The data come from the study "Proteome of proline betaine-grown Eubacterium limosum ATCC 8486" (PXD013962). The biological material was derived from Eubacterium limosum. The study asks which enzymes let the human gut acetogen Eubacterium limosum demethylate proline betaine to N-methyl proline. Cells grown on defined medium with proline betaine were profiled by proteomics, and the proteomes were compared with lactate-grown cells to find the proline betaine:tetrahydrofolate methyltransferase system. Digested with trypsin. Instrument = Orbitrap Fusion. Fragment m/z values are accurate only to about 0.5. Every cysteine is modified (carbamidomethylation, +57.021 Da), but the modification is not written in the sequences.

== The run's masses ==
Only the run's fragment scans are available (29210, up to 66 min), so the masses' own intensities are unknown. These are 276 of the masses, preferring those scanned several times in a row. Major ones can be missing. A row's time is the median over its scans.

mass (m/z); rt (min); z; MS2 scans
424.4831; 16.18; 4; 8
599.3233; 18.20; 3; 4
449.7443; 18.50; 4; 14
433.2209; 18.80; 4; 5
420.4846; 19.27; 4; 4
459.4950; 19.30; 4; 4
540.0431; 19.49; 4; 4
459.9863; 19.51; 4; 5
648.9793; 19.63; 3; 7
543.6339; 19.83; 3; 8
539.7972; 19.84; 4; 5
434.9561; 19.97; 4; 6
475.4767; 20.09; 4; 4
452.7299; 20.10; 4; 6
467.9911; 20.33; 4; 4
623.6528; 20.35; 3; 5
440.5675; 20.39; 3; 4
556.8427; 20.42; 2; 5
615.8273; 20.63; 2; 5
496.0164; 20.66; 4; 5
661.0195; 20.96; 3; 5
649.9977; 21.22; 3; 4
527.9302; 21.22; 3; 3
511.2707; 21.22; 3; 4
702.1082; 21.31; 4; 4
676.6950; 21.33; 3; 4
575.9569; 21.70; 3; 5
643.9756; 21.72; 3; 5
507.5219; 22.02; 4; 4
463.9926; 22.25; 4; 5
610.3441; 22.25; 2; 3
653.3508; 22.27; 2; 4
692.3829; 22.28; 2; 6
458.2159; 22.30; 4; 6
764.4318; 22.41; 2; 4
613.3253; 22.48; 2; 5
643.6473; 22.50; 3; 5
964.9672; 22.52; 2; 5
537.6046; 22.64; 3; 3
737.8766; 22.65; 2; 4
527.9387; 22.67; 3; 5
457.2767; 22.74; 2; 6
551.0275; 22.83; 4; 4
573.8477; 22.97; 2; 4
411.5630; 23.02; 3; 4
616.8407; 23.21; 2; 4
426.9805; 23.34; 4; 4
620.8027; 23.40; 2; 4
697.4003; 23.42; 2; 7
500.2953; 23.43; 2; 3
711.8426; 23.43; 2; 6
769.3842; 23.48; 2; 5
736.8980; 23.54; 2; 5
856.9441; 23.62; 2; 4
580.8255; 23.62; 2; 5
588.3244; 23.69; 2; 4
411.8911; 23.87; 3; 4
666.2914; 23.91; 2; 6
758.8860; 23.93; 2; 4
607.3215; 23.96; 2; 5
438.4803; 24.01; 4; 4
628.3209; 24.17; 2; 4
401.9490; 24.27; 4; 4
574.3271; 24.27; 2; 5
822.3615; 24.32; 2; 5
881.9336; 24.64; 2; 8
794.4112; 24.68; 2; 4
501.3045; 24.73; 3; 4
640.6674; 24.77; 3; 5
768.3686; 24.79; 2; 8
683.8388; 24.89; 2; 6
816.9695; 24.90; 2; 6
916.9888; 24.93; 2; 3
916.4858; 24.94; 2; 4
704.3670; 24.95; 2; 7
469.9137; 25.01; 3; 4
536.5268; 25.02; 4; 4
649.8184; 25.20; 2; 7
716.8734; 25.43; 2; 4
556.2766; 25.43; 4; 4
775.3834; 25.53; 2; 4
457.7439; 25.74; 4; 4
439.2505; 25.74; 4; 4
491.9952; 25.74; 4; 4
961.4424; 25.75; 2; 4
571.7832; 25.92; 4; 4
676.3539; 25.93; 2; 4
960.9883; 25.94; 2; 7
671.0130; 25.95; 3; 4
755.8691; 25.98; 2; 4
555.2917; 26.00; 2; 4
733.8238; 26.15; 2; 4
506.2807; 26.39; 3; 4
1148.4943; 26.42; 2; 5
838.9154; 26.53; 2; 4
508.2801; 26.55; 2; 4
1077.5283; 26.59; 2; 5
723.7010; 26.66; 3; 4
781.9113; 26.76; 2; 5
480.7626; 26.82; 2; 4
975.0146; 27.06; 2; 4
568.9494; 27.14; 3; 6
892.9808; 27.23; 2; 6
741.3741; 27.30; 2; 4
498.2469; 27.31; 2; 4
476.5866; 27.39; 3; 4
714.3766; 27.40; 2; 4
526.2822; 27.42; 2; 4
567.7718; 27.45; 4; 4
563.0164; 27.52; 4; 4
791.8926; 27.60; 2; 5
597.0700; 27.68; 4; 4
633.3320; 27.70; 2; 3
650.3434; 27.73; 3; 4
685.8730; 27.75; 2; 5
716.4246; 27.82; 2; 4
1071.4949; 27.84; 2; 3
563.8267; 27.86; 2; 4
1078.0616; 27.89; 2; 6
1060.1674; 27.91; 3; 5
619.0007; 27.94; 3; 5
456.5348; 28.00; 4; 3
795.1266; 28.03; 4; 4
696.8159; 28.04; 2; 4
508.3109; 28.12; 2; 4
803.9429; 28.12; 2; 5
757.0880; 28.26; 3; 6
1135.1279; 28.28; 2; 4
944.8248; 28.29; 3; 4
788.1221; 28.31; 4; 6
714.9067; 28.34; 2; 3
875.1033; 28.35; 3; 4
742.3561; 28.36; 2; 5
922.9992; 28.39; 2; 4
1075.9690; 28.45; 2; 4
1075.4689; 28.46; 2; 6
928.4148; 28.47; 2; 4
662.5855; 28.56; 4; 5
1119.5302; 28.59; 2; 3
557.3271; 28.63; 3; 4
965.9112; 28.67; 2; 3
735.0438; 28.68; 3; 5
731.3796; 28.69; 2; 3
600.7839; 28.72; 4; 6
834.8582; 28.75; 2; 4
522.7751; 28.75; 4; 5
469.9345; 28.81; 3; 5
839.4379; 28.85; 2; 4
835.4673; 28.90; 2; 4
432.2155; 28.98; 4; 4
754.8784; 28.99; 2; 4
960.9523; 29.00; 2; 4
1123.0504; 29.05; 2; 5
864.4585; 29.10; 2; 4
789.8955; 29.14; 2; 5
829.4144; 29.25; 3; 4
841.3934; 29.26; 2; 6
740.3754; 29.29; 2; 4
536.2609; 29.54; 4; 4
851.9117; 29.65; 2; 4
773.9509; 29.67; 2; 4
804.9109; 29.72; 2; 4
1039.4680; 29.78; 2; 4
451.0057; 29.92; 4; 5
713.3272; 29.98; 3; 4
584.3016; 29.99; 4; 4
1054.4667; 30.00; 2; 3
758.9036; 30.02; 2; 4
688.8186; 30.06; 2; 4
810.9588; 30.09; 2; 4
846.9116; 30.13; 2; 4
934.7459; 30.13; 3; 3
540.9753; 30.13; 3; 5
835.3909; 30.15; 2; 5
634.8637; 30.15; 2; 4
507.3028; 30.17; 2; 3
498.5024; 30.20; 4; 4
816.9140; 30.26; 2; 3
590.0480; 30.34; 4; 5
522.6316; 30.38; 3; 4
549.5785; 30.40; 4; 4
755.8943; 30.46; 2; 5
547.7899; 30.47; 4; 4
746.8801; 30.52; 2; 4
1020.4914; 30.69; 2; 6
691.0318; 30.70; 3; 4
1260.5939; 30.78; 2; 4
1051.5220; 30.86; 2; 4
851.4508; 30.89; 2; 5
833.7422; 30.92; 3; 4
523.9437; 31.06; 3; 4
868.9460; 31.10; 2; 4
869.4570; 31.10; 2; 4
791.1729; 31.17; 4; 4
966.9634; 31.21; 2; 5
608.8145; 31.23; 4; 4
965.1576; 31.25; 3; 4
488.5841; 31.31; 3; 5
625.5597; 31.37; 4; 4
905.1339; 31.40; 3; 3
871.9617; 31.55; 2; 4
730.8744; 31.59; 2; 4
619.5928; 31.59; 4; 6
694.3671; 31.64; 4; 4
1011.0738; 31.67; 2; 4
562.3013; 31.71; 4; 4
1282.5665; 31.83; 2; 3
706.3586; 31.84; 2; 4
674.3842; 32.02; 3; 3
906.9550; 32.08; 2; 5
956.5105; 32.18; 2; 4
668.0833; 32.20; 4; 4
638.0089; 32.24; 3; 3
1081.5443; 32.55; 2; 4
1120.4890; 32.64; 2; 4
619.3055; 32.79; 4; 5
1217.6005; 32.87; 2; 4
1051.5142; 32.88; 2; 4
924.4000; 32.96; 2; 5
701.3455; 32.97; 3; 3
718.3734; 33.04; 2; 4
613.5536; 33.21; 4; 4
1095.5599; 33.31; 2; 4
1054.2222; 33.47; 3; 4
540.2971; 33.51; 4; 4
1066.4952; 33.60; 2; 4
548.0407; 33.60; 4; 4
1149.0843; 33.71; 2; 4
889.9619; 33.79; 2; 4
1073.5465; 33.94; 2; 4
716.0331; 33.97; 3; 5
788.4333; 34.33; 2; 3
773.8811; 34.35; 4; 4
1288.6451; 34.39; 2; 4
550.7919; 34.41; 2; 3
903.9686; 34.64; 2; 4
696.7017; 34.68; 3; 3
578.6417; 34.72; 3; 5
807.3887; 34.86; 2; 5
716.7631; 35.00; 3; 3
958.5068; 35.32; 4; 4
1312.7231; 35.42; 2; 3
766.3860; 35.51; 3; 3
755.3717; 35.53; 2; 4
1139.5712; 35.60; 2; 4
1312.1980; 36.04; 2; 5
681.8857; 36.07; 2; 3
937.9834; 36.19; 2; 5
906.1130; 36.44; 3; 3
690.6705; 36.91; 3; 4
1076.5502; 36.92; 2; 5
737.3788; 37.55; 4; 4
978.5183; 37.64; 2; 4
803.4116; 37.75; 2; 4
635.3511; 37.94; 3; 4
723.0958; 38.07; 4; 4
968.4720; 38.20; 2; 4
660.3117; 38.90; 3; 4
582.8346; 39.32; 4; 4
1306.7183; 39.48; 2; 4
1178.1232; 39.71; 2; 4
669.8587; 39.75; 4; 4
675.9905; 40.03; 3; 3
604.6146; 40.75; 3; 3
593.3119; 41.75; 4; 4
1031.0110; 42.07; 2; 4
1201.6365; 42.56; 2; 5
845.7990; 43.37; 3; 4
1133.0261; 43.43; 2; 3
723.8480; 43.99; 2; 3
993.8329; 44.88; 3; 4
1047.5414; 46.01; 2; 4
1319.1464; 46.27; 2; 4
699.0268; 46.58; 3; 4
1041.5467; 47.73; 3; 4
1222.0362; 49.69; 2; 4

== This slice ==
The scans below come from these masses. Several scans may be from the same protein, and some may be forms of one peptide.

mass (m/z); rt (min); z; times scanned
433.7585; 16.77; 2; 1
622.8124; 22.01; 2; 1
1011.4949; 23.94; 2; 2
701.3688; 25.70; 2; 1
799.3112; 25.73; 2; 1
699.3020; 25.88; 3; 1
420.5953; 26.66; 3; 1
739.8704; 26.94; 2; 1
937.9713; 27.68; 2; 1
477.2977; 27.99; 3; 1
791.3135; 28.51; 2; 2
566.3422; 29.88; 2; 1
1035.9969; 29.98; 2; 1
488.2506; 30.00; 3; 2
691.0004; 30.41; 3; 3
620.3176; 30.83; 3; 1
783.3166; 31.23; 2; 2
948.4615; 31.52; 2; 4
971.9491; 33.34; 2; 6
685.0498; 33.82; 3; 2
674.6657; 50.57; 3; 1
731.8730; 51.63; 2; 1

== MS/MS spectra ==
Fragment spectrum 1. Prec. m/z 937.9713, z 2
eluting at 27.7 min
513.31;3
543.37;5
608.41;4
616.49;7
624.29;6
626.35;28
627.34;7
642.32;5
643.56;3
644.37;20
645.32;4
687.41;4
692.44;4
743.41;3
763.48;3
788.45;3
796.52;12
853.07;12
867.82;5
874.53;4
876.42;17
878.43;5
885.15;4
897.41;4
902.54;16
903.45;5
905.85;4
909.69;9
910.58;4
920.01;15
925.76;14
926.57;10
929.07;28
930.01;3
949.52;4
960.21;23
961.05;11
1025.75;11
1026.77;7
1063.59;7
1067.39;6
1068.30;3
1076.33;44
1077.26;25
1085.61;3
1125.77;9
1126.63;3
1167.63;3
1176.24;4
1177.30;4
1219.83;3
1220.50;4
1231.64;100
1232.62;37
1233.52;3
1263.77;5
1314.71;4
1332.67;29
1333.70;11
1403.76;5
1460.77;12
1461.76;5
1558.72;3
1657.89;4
Candidate sequences:
1. GILMGATPANADAM[Oxidation]VEVAK (secure, 99%)
Labelled peaks: 692.44: y6, 763.48: y7, 878.43: y8, 949.52: y9, 1063.59: y10, 1231.64: y12, 1332.67: y13, 1403.76: y14, 1460.77: y15, 796.52: y16++, 853.07: y17++, 909.69: y18++, 543.37: b6, 644.37: b7, 926.57: b10, 1558.72: b16, 1657.89: b17, 1314.71: y13-H2O, 626.35: b7-H2O, 929.07: parent-H2O++, 645.32: b7 13C, 1232.62: y12 13C, 1333.70: y13 13C, 1461.76: y15 13C

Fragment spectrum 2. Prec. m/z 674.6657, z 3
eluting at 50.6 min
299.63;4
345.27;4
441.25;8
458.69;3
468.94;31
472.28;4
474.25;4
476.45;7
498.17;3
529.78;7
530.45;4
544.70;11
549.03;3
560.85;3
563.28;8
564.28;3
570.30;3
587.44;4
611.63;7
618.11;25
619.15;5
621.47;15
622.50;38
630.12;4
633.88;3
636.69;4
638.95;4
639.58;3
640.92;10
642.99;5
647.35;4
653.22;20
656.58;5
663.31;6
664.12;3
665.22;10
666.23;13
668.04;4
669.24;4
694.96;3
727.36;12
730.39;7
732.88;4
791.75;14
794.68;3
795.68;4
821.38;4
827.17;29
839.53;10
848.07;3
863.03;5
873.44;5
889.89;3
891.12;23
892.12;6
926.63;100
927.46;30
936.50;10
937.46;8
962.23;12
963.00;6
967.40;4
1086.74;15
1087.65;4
Candidate sequences:
1. VAAGAAEIDKCPYITDEAK (secure, 99%)
Labelled peaks: 563.28: y5, 839.53: y7, 936.50: y8, 468.94: y8++, 549.03: y9++, 791.75: y13++, 827.17: y14++, 891.12: y16++, 618.11: y17+++, 962.23: y18++, 441.25: b6, 570.30: b7, 1086.74: b11, 730.39: b14++, 926.63: y17++ or b10, 564.28: y5 13C, 1087.65: b11 13C

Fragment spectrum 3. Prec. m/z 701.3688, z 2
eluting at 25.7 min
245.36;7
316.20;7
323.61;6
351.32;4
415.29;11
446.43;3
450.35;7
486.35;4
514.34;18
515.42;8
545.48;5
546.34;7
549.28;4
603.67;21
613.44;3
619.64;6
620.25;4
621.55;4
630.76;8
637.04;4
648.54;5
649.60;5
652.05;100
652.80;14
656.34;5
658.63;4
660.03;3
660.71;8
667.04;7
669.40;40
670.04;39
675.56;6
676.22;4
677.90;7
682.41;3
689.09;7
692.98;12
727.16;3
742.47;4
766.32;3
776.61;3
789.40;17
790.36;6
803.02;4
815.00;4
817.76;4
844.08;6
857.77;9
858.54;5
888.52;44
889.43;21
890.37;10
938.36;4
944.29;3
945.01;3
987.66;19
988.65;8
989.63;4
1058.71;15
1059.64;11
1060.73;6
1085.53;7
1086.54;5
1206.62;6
Candidate sequences:
1. VPM[Oxidation]AVVEDVEVAK (secure, 99%)
Labelled peaks: 446.43: y4, 545.48: y5, 789.40: y7, 888.52: y8, 987.66: y9, 1058.71: y10, 603.67: y11++, 652.05: y12++, 415.29: b4, 514.34: b5, 613.44: b6, 742.47: b7, 1085.53: b10, 316.20: a3, 486.35: a5, 515.42: b5 13C, 790.36: y7 13C, 889.43: y8 13C, 988.65: y9 13C, 1059.64: y10 13C, 1086.54: b10 13C

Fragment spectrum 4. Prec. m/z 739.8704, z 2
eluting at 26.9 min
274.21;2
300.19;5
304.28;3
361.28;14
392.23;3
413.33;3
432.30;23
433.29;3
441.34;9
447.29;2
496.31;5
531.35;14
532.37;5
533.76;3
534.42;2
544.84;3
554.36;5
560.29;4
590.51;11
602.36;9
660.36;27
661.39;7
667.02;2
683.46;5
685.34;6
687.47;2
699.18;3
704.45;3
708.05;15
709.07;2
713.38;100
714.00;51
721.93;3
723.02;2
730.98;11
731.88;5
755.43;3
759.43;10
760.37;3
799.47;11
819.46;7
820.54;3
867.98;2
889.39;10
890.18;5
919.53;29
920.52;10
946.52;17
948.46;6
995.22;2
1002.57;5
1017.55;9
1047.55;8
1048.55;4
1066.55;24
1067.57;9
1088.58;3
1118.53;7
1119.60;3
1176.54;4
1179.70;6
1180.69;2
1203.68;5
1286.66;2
Candidate sequences:
1. IGELM[Oxidation]CVEVASVR (secure, 99%)
Labelled peaks: 274.21: y2, 361.28: y3, 432.30: y4, 531.35: y5, 660.36: y6, 759.43: y7, 919.53: y8, 1066.55: y9, 533.76: y9++, 1179.70: y10, 590.51: y10++, 683.46: y12++, 300.19: b3, 413.33: b4, 560.29: b5, 819.46: b7, 948.46: b8, 1047.55: b9, 1118.53: b10, 1286.66: b12-H2O, 730.98: parent-H2O++, 433.29: y4 13C, 661.39: y6 13C, 760.37: y7 13C, 820.54: b7 13C, 920.52: y8 13C, 1067.57: y9 13C, 1119.60: b10 13C, 1180.69: y10 13C

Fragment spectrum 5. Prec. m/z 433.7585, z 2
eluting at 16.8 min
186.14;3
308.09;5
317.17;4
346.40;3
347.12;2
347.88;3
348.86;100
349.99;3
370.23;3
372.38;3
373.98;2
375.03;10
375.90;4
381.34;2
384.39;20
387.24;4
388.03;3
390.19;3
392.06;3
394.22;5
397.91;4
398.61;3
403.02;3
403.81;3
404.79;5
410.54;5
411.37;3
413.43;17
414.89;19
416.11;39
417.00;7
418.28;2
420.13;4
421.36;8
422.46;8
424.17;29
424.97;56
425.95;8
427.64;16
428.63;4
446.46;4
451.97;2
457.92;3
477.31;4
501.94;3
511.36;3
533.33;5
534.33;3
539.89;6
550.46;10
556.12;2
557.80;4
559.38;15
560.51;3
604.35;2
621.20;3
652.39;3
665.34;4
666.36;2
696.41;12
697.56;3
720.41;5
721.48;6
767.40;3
Candidate sequences:
1. VAHLEAVK (secure, 99%)
Labelled peaks: 317.17: y3, 559.38: y5, 696.41: y6, 348.86: y6++, 767.40: y7, 384.39: y7++, 308.09: b3, 421.36: b4, 550.46: b5, 720.41: b7, 424.97: parent-H2O++, 560.51: y5 13C, 697.56: y6 13C

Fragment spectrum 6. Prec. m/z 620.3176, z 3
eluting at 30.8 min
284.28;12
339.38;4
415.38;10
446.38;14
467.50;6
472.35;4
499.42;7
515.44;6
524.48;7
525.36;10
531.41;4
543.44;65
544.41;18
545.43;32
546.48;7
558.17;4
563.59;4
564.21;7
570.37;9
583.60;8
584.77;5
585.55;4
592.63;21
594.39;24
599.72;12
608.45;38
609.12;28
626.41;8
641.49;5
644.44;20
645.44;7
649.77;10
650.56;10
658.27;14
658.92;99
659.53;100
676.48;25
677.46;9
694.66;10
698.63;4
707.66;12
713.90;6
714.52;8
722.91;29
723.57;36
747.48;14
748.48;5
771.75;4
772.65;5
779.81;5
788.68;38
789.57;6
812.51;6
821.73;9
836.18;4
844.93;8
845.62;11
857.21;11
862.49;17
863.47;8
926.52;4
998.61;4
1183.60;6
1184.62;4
Compared with scan 1, this peptide measures about 16.00 Da lighter. Shared peaks include that scan's b6, b7 and b10. Shifted by that mass, divided by the ion's charge: that scan's y6 to 676.48, y7 to 747.48, y8 to 862.49, y16++ to 788.68, y17++ to 844.93.
Candidate sequences:
1. GILMGATPANADAMVEVAK (secure, 99%)
Labelled peaks: 446.38: y4, 545.43: y5, 676.48: y6, 747.48: y7, 862.49: y8, 467.50: y9++, 524.48: y10++, 608.45: y12++, 658.92: y13++, 694.66: y14++, 722.91: y15++, 788.68: y16++, 844.93: y17++, 284.28: b3, 415.38: b4, 472.35: b5, 543.44: b6, 644.44: b7, 812.51: b9, 926.52: b10, 499.42: b11++, 1183.60: b13, 592.63: b13++, 707.66: b15++, 821.73: b17++, 857.21: b18++, 713.90: y15-H2O++, 525.36: b6-H2O, 626.41: b7-H2O, 698.63: b15-H2O++, 544.41: b6 13C, 546.48: y5 13C, 645.44: b7 13C, 677.46: y6 13C, 748.48: y7 13C, 863.47: y8 13C, 1184.62: b13 13C

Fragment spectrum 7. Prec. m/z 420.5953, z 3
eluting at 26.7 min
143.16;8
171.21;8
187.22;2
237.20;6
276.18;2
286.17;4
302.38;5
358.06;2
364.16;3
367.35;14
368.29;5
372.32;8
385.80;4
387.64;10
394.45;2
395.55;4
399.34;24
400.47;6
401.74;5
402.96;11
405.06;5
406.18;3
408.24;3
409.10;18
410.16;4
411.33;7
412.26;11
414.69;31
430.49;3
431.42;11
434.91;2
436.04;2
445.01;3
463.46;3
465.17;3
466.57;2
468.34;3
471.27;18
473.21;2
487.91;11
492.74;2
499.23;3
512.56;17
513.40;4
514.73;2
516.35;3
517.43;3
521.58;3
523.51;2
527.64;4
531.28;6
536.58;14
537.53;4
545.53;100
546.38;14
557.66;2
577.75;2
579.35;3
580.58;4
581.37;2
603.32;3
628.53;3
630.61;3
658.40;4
Candidate sequences:
1. GLDIFKLTPKK (secure, 99%)
Labelled peaks: 372.32: y3, 431.42: y7++, 487.91: y8++, 545.53: y9++, 171.21: b2, 286.17: b3, 399.34: b4, 536.58: y9-H2O++, 414.69: parent-H2O+++, 400.47: b4 13C

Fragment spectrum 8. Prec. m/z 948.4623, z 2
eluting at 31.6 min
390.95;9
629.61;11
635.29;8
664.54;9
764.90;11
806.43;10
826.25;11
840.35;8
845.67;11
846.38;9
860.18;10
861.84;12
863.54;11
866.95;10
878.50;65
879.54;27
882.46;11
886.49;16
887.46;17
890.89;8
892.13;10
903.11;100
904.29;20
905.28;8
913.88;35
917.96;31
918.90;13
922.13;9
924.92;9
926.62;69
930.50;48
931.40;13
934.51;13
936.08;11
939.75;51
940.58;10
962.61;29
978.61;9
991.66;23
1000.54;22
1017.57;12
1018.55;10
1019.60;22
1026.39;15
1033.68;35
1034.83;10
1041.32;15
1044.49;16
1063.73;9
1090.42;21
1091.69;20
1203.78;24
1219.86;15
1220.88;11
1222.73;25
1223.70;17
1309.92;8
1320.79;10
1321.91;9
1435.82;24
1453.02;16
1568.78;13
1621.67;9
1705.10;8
Candidate sequences:
1. IGTGDTECALGGETVLFR (probable, 90%)
Labelled peaks: 635.29: y5, 878.50: y8, 991.66: y9, 1222.73: y11, 1453.02: y13, 863.54: y16++, 892.13: y17++, 1435.82: y13-NH3, 887.46: b9-H2O, 1000.54: b10-H2O, 806.43: a8, 939.75: parent-H2O++, 879.54: y8 13C, 1223.70: y11 13C

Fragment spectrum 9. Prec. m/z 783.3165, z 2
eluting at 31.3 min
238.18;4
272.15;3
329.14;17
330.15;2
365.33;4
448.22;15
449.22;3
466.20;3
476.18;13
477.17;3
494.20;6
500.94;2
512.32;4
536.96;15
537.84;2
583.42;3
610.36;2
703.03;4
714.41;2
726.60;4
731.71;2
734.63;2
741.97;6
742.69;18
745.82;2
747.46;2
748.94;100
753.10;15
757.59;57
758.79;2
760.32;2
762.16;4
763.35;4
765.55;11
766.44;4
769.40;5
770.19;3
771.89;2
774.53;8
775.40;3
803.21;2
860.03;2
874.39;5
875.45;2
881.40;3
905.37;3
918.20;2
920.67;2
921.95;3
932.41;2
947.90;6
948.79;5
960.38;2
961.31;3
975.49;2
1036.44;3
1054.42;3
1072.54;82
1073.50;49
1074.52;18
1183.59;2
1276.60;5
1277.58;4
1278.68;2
Candidate sequences:
1. ECGFPTCMAFSMK (secure, 99%)
Labelled peaks: 365.33: y3, 512.32: y4, 583.42: y5, 714.41: y6, 874.39: y7, 975.49: y8, 1072.54: y9, 536.96: y9++, 610.36: y10++, 1276.60: y11, 494.20: b4, 1054.42: b9, 272.15: b2-H2O, 329.14: b3-H2O, 476.18: b4-H2O, 1036.44: b9-H2O, 1183.59: b10-H2O, 466.20: a4, 774.53: parent-H2O++, 875.45: y7 13C, 1073.50: y9 13C, 1277.58: y11 13C

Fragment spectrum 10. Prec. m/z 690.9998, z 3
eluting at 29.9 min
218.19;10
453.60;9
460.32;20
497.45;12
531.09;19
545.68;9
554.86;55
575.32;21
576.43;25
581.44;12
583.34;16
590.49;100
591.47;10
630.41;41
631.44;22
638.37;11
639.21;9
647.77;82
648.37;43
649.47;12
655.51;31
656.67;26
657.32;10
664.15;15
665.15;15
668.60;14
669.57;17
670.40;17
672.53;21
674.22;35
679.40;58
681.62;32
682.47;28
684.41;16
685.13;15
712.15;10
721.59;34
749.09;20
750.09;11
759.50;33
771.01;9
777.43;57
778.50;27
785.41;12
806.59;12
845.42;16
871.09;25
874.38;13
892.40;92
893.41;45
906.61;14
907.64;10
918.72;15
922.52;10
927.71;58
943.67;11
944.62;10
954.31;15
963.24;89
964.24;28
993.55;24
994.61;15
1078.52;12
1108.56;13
Candidate sequences:
1. KALFAVEFSDADSDDEIAK (secure, 99%)
Labelled peaks: 218.19: y2, 575.32: y5, 777.43: y7, 892.40: y8, 1078.52: y10, 583.34: y11++, 721.59: y13++, 771.01: y14++, 630.41: b6, 759.50: b7, 906.61: b8, 993.55: b9, 497.45: b9++, 1108.56: b10, 554.86: b10++, 590.49: b11++, 647.77: b12++, 749.09: b14++, 927.71: b17++, 963.24: b18++, 874.38: y8-H2O, 581.44: b11-H2O++, 460.32: y4 or b4, 806.59: y15++ or b15++, 871.09: b16++ or y16-H2O++, 685.13: parent-H2O+++, 631.44: b6 13C, 778.50: y7 13C, 893.41: y8 13C, 907.64: b8 13C, 994.61: b9 13C

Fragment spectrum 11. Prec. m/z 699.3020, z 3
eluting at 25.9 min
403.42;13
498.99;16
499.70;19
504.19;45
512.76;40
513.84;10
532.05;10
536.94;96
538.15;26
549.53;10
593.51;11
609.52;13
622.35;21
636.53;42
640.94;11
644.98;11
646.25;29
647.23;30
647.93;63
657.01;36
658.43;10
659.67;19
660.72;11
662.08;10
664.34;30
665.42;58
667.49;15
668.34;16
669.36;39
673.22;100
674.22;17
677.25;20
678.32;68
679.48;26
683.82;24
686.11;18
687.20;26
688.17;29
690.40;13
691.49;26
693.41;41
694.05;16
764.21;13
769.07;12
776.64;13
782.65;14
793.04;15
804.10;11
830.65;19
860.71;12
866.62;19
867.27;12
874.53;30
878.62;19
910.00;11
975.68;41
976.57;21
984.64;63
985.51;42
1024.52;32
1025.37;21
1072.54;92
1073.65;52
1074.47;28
Compared with scan 9, the neutral mass is about 530.27 Da heavier. The peaks in common include scan 9's y7, y9 and y9++. Moved by the same mass: scan 9's b4 to 1024.52 (b8 here).
Candidate sequences:
1. KNCKECGFPTCMAFSMK (secure, 99%)
Labelled peaks: 874.53: y7, 1072.54: y9, 536.94: y9++, 984.64: y16++, 657.01: y16+++, 403.42: b3, 1024.52: b8, 512.76: b8++, 793.04: b13++, 866.62: b14++, 910.00: b15++, 975.68: b16++ or y8, 693.41: parent-H2O+++, 1025.37: b8 13C, 1073.65: y9 13C

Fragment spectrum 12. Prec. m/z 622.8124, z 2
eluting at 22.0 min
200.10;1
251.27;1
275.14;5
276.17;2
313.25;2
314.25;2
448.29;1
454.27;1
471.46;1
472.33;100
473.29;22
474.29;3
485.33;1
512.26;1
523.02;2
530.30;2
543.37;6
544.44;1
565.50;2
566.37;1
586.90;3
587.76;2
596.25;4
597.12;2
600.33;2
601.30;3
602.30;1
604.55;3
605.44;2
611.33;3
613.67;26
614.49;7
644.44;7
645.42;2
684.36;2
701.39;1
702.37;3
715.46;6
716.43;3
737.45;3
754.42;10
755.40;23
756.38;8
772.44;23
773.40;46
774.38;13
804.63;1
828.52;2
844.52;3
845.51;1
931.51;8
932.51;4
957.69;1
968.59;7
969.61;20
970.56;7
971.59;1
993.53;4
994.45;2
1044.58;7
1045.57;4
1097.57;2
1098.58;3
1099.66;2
Candidate sequences:
1. AQ[Deamidated]LSEATAPPMK (probable, 90%)
Labelled peaks: 472.33: y4, 543.37: y5, 644.44: y6, 715.46: y7, 844.52: y8, 931.51: y9, 1044.58: y10, 523.02: y10++, 601.30: b6, 702.37: b7, 773.40: b8, 1098.58: b11, 755.40: b8-H2O, 613.67: parent-H2O++, 473.29: y4 13C, 544.44: y5 13C, 602.30: b6 13C, 645.42: y6 13C, 716.43: y7 13C, 774.38: b8 13C, 845.51: y8 13C, 932.51: y9 13C, 1045.57: y10 13C, 1099.66: b11 13C

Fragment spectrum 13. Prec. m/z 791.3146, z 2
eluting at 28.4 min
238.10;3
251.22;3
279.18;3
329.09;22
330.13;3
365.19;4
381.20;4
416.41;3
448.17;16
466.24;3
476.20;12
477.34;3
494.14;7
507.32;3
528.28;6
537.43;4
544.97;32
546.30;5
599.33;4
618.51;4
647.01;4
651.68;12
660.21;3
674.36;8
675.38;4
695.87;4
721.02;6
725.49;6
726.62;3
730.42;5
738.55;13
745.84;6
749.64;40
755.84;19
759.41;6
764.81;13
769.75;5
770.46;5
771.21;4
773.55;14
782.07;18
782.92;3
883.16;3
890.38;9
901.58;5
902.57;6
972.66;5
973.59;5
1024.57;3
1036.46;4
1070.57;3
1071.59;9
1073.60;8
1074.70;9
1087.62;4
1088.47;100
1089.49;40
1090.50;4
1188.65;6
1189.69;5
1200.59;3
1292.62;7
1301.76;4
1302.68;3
Relative to scan 9, the neutral mass is about 16.00 Da heavier. The peaks in common include scan 9's b4. Shifted by that mass: scan 9's y3 to 381.20, y4 to 528.28, y5 to 599.33, y6 to 730.42, y7 to 890.38.
Candidate sequences:
1. ECGFPTCMAFSM[Oxidation]K (secure, 98%)
Labelled peaks: 381.20: y3, 528.28: y4, 599.33: y5, 730.42: y6, 890.38: y7, 1088.47: y9, 544.97: y9++, 1292.62: y11, 494.14: b4, 329.09: b3-H2O, 476.20: b4-H2O, 674.36: b6-H2O, 1036.46: b9-H2O, 466.24: a4, 782.07: parent-H2O++, 477.34: b4-H2O 13C, 675.38: b6-H2O 13C, 1089.49: y9 13C

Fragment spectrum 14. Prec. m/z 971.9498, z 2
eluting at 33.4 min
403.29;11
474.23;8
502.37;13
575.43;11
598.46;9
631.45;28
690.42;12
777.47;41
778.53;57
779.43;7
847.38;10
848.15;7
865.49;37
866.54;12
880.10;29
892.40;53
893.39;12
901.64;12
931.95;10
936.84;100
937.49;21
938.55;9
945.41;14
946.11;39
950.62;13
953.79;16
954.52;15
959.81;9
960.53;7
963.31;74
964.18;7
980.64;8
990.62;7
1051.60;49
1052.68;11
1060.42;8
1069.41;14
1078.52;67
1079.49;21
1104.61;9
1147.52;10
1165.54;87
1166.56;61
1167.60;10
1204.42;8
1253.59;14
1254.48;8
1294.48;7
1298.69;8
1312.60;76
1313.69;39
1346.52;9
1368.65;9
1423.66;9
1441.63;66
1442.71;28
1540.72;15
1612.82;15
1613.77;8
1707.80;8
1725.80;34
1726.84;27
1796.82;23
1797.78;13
Compared with scan 10, the neutral mass is about 128.09 Da lighter. Recurring here: scan 10's y5, y7, y8 and y10. Shifted by that mass: scan 10's b6 to 502.37 (b5 here), b7 to 631.45 (b6 here), b8 to 778.53 (b7 here), b9 to 865.49 (b8 here), b10 to 980.64 (b9 here).
Candidate sequences:
1. ALFAVEFSDADSDDEIAK (secure, 99%)
Labelled peaks: 575.43: y5, 690.42: y6, 777.47: y7, 892.40: y8, 1078.52: y10, 1165.54: y11, 1312.60: y12, 1441.63: y13, 1540.72: y14, 880.10: y16++, 936.84: y17++, 403.29: b4, 502.37: b5, 631.45: b6, 778.53: b7, 865.49: b8, 980.64: b9, 1051.60: b10, 1253.59: b12, 1368.65: b13, 1612.82: b15, 1725.80: b16, 1796.82: b17, 945.41: y9-H2O, 1060.42: y10-H2O, 1147.52: y11-H2O, 1294.48: y12-H2O, 1423.66: y13-H2O, 847.38: b8-H2O, 1707.80: b16-H2O, 963.31: parent-H2O++, 779.43: b7 13C, 866.54: b8 13C, 893.39: y8 13C, 1052.68: b10 13C, 1079.49: y10 13C, 1254.48: b12 13C, 1313.69: y12 13C, 1442.71: y13 13C, 1613.77: b15 13C, 1726.84: b16 13C, 1797.78: b17 13C

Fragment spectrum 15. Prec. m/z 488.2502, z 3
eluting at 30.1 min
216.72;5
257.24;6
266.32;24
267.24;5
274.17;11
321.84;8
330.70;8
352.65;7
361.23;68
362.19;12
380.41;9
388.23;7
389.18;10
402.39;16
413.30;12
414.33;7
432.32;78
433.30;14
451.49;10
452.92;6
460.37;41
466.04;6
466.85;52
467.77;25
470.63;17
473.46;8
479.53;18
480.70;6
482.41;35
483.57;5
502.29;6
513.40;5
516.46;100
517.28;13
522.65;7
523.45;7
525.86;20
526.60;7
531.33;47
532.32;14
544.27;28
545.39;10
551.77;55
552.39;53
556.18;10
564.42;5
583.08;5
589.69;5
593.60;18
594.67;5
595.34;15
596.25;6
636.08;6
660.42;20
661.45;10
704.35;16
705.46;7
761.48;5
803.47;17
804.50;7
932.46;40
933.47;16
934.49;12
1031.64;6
Relative to scan 4, the neutral mass is about 16.00 Da lighter. The peaks in common include that scan's b4, y2, y3, y4, y5 and y6. Moved by the same mass, divided by the ion's charge: scan 4's b5 to 544.27, b7 to 803.47, b8 to 932.46, b9 to 1031.64, y9++ to 525.86.
Candidate sequences:
1. IGELMCVEVASVR (secure, 99%)
Labelled peaks: 274.17: y2, 361.23: y3, 432.32: y4, 216.72: y4++, 531.33: y5, 266.32: y5++, 660.42: y6, 330.70: y6++, 380.41: y7++, 460.37: y8++, 525.86: y9++, 413.30: b4, 544.27: b5, 704.35: b6, 352.65: b6++, 803.47: b7, 402.39: b7++, 932.46: b8, 466.85: b8++, 1031.64: b9, 516.46: b9++, 551.77: b10++, 595.34: b11++, 257.24: y2-NH3, 513.40: y5-H2O, 321.84: y6-H2O++, 451.49: y8-H2O++, 482.41: parent-H2O+++, 362.19: y3 13C, 433.30: y4 13C, 532.32: y5 13C, 545.39: b5 13C, 661.45: y6 13C, 705.46: b6 13C, 804.50: b7 13C, 933.47: b8 13C

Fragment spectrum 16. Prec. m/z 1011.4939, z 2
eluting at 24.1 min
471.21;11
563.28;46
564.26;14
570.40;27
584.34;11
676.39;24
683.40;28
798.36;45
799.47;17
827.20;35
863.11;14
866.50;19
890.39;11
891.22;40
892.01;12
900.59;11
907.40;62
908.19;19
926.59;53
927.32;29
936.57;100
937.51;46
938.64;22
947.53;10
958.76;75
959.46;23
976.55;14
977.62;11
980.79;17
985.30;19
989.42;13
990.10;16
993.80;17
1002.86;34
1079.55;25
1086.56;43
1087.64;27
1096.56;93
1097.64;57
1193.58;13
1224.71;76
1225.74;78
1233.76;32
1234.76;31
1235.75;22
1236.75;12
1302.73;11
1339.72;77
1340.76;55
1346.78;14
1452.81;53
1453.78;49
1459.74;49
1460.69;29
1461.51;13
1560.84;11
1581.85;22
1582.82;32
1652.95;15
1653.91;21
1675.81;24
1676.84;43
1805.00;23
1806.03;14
Same neutral mass as scan 2, at another charge, but 26 min earlier. Recurring here: scan 2's b7, b11, y5, y8, y14++ and y16++.
Candidate sequences:
1. VAAGAAEIDKCPYITDEAK (secure, 99%)
Labelled peaks: 563.28: y5, 676.39: y6, 936.57: y8, 1096.56: y9, 1224.71: y10, 1339.72: y11, 1452.81: y12, 1581.85: y13, 1652.95: y14, 827.20: y14++, 891.22: y16++, 570.40: b7, 683.40: b8, 798.36: b9, 926.59: b10, 1086.56: b11, 1346.78: b13, 1459.74: b14, 1560.84: b15, 1675.81: b16, 1805.00: b17, 1079.55: y9-NH3, 1002.86: parent-H2O++, 564.26: y5 13C, 799.47: b9 13C, 937.51: y8 13C, 1087.64: b11 13C, 1097.64: y9 13C, 1340.76: y11 13C, 1453.78: y12 13C, 1460.69: b14 13C, 1806.03: b17 13C

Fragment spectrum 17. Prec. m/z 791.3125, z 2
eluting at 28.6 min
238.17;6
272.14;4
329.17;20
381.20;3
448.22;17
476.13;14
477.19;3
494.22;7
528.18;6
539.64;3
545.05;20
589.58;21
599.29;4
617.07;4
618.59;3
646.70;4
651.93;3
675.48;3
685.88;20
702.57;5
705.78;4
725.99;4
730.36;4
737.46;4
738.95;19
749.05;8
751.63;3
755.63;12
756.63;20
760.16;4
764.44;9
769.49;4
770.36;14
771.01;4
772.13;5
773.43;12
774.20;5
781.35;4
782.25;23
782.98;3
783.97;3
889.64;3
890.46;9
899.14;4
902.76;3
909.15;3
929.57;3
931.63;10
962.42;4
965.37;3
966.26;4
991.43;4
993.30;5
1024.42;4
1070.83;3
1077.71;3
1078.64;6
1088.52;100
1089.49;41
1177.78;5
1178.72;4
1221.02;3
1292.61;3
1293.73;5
Same precursor as scan 13 and at about the same time. Recurring here: that scan's y3, y4, y5, y6, y7, y9, y9++ and y11.
Candidate sequences:
1. ECGFPTCMAFSM[Oxidation]K (secure, 99%)
Labelled peaks: 381.20: y3, 528.18: y4, 599.29: y5, 730.36: y6, 890.46: y7, 991.43: y8, 1088.52: y9, 545.05: y9++, 1292.61: y11, 494.22: b4, 272.14: b2-H2O, 329.17: b3-H2O, 476.13: b4-H2O, 965.37: b8-H2O, 782.25: parent-H2O++, 477.19: b4-H2O 13C, 1089.49: y9 13C

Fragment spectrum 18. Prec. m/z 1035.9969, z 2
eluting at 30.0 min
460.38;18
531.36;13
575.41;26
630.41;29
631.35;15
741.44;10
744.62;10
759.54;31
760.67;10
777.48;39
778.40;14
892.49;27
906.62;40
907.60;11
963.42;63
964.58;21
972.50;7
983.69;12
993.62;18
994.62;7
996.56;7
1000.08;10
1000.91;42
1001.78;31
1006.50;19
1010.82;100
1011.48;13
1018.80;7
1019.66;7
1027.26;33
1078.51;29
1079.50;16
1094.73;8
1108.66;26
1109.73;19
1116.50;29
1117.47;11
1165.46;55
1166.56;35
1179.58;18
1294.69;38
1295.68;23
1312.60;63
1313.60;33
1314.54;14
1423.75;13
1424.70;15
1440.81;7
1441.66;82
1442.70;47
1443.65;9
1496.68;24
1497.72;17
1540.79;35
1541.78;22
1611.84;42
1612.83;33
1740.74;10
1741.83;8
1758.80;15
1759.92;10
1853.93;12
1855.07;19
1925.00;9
The same neutral mass as scan 10, at another charge and at about the same time. Shared peaks include scan 10's b7, b8, b9, b10, y5, y7, y8 and y10.
Candidate sequences:
1. KALFAVEFSDADSDDEIAK (secure, 99%)
Labelled peaks: 575.41: y5, 777.48: y7, 892.49: y8, 963.42: y9, 1078.51: y10, 1165.46: y11, 1312.60: y12, 1441.66: y13, 1540.79: y14, 1611.84: y15, 1758.80: y16, 531.36: b5, 630.41: b6, 759.54: b7, 906.62: b8, 993.62: b9, 1108.66: b10, 1179.58: b11, 1294.69: b12, 1496.68: b14, 1853.93: b17, 1925.00: b18, 1423.75: y13-H2O, 1424.70: y13-NH3, 741.44: b7-H2O, 460.38: y4 or b4, 1027.26: parent-H2O++, 631.35: b6 13C, 760.67: b7 13C, 778.40: y7 13C, 907.60: b8 13C, 964.58: y9 13C, 994.62: b9 13C, 1079.50: y10 13C, 1109.73: b10 13C, 1166.56: y11 13C, 1295.68: b12 13C, 1313.60: y12 13C, 1442.70: y13 13C, 1497.72: b14 13C, 1541.78: y14 13C, 1612.83: y15 13C, 1759.92: y16 13C

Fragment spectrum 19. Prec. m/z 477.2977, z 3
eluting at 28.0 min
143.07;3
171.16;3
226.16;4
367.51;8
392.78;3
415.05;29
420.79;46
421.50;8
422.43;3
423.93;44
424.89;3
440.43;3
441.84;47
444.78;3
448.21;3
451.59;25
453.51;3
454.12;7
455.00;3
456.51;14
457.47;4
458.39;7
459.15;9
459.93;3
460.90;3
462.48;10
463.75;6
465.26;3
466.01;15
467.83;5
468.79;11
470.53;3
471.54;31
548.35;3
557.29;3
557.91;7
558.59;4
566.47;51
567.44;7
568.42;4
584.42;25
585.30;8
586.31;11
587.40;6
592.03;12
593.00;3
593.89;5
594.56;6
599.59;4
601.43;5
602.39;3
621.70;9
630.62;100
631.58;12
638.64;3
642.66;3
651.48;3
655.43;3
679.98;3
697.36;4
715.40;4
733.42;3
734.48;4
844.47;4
Candidate sequences:
1. AVKGLDIFKLTPK (secure, 99%)
Labelled peaks: 458.39: y4, 586.31: y5, 733.42: y6, 423.93: y7++, 566.47: y10++, 630.62: y11++, 420.79: y11+++, 679.98: y12++, 171.16: b2, 584.42: b6, 697.36: b7, 844.47: b8, 621.70: y11-H2O++, 471.54: parent-H2O+++, 585.30: b6 13C

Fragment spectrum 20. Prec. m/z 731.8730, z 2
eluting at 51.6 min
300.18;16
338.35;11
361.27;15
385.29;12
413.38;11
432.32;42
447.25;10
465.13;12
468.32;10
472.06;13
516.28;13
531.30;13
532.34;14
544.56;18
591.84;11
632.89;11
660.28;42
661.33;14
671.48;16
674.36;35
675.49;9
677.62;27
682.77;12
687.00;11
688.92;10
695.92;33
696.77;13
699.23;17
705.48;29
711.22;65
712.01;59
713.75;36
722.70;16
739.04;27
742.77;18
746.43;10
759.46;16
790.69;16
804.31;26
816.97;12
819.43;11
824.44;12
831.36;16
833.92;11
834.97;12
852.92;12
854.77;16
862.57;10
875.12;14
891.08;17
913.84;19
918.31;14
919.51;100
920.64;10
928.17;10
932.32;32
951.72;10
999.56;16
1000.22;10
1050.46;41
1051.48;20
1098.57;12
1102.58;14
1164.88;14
Same neutral mass as scan 15, at another charge, but 22 min later. Recurring here: that scan's b4, b8, y3, y4, y5 and y6.
Candidate sequences:
1. IGELMCVEVASVR (secure, 99%)
Labelled peaks: 361.27: y3, 432.32: y4, 531.30: y5, 660.28: y6, 759.46: y7, 919.51: y8, 1050.46: y9, 300.18: b3, 413.38: b4, 932.32: b8, 1102.58: b10, 385.29: a4, 516.28: a5, 661.33: y6 13C, 920.64: y8 13C, 1051.48: y9 13C

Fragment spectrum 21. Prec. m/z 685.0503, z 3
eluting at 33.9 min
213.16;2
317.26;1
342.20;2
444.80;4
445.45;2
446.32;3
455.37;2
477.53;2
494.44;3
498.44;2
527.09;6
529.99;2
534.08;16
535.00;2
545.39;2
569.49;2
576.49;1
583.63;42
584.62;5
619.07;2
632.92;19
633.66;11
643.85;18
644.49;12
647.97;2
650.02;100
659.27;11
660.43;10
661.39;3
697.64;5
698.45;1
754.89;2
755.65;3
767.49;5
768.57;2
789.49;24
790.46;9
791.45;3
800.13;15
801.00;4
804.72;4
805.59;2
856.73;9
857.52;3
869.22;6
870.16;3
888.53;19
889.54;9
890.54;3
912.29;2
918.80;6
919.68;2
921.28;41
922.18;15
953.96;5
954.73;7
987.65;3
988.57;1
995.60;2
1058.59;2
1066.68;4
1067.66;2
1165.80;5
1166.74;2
Against scan 3, this peptide measures about 651.41 Da heavier. Shared peaks include scan 3's y4, y5, y7, y8, y9 and y10. Shifted by that mass: scan 3's b4 to 1066.68 (b10 here), b5 to 1165.80 (b11 here).
Candidate sequences:
1. VIELGRVPMAVVEDVEVAK (secure, 99%)
Labelled peaks: 317.26: y3, 446.32: y4, 545.39: y5, 660.43: y6, 789.49: y7, 888.53: y8, 444.80: y8++, 987.65: y9, 1058.59: y10, 643.85: y12++, 800.13: y15++, 856.73: y16++, 921.28: y17++, 455.37: b4, 767.49: b7, 995.60: b9, 1066.68: b10, 534.08: b10++, 1165.80: b11, 583.63: b11++, 632.92: b12++, 697.64: b13++, 754.89: b14++, 804.72: b15++, 869.22: b16++, 918.80: b17++, 661.39: y6 13C, 768.57: b7 13C, 790.46: y7 13C, 889.54: y8 13C, 988.57: y9 13C, 1067.66: b10 13C, 1166.74: b11 13C

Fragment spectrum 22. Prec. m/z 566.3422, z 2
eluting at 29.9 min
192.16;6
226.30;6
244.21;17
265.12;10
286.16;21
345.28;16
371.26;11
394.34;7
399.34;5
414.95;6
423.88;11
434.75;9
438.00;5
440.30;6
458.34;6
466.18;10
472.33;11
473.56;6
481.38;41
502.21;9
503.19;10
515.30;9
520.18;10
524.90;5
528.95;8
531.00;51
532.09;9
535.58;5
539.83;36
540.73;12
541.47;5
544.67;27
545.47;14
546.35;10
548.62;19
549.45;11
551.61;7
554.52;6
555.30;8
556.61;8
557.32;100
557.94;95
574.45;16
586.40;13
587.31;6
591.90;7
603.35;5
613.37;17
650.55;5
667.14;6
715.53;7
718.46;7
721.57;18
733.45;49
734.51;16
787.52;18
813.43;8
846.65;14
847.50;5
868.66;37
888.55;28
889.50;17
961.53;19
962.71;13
Against scan 7, the neutral mass is about 128.09 Da lighter. Recurring here: that scan's b3 and b4. Shifted by that mass, divided by the ion's charge: that scan's y3 to 244.21 (y2 here), y8++ to 423.88 (y7++ here), y9++ to 481.38 (y8++ here).
Candidate sequences:
1. GLDIFKLTPK (secure, 99%)
Labelled peaks: 244.21: y2, 345.28: y3, 458.34: y4, 586.40: y5, 733.45: y6, 846.65: y7, 423.88: y7++, 961.53: y8, 481.38: y8++, 286.16: b3, 399.34: b4, 787.52: b7, 888.55: b8, 440.30: y4-H2O, 715.53: y6-H2O, 371.26: a4, 557.32: parent-H2O++, 587.31: y5 13C, 734.51: y6 13C, 847.50: y7 13C, 889.50: b8 13C, 962.71: y8 13C

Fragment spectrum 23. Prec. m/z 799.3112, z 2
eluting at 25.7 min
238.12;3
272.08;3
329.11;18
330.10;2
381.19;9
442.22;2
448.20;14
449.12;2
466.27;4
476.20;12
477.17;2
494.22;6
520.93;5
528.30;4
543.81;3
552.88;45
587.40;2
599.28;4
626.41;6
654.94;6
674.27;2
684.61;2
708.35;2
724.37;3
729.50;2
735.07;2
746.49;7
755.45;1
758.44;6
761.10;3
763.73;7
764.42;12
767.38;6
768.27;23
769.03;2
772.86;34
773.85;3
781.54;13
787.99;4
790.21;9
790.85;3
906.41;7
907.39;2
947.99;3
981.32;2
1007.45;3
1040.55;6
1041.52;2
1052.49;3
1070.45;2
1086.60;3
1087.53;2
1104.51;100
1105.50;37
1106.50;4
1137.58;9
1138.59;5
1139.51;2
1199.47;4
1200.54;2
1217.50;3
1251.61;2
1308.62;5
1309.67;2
Compared with scan 13, this peptide measures about 15.99 Da heavier. Shared peaks include that scan's b4, y3, y4 and y5. Moved by the same mass, divided by the ion's charge: scan 13's y6 to 746.49, y7 to 906.41, y9 to 1104.51, y9++ to 552.88, y11 to 1308.62.
Candidate sequences:
1. ECGFPTCM[Oxidation]AFSM[Oxidation]K (secure, 99%)
Labelled peaks: 381.19: y3, 528.30: y4, 599.28: y5, 746.49: y6, 906.41: y7, 1007.45: y8, 1104.51: y9, 552.88: y9++, 626.41: y10++, 1308.62: y11, 654.94: y11++, 494.22: b4, 1070.45: b9, 1217.50: b10, 1086.60: y9-H2O, 272.08: b2-H2O, 329.11: b3-H2O, 476.20: b4-H2O, 674.27: b6-H2O, 981.32: b8-H2O, 1052.49: b9-H2O, 1199.47: b10-H2O, 466.27: a4, 790.21: parent-H2O++, 477.17: b4-H2O 13C, 907.39: y7 13C, 1105.50: y9 13C, 1200.54: b10-H2O 13C, 1309.67: y11 13C

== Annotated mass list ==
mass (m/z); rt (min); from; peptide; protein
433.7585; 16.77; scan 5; VAHLEAVK; acsC
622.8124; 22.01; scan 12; AQ[Deamidated]LSEATAPPMK; acsC
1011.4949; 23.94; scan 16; VAAGAAEIDKCPYITDEAK; acsC
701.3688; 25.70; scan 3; VPM[Oxidation]AVVEDVEVAK; acsC
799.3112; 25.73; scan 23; ECGFPTCM[Oxidation]AFSM[Oxidation]K; acsC
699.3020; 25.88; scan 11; KNCKECGFPTCMAFSMK; acsC
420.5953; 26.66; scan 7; GLDIFKLTPKK; acsC
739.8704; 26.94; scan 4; IGELM[Oxidation]CVEVASVR; acsC
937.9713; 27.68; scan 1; GILMGATPANADAM[Oxidation]VEVAK; acsC
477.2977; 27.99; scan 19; AVKGLDIFKLTPK; acsC
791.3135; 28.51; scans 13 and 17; ECGFPTCMAFSM[Oxidation]K; acsC
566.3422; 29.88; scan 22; GLDIFKLTPK; acsC
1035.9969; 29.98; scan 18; KALFAVEFSDADSDDEIAK; acsC
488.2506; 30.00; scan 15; IGELMCVEVASVR; acsC
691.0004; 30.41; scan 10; KALFAVEFSDADSDDEIAK; acsC
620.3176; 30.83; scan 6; GILMGATPANADAMVEVAK; acsC
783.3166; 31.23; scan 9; ECGFPTCMAFSMK; acsC
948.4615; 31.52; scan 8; IGTGDTECALGGETVLFR; acsC
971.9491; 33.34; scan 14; ALFAVEFSDADSDDEIAK; acsC
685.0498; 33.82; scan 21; VIELGRVPMAVVEDVEVAK; acsC
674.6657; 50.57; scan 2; VAAGAAEIDKCPYITDEAK; acsC
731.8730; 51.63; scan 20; IGELMCVEVASVR; acsC

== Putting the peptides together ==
- Scans 1, 2, 3, 4, 5, 6, 7, 8, 9, 10, 11, 12, 13, 14, 15, 16, 17, 18, 19, 20, 21, 22 and 23: 15 peptides of Acetyl-CoA decarbonylase/synthase complex subunit gamma (acsC, A0AAC9W2C6). These scans cover residues 2-62, 66-83, 91-109, 111-118, 122-134, 149-167 and 178-196 of its 448 residues.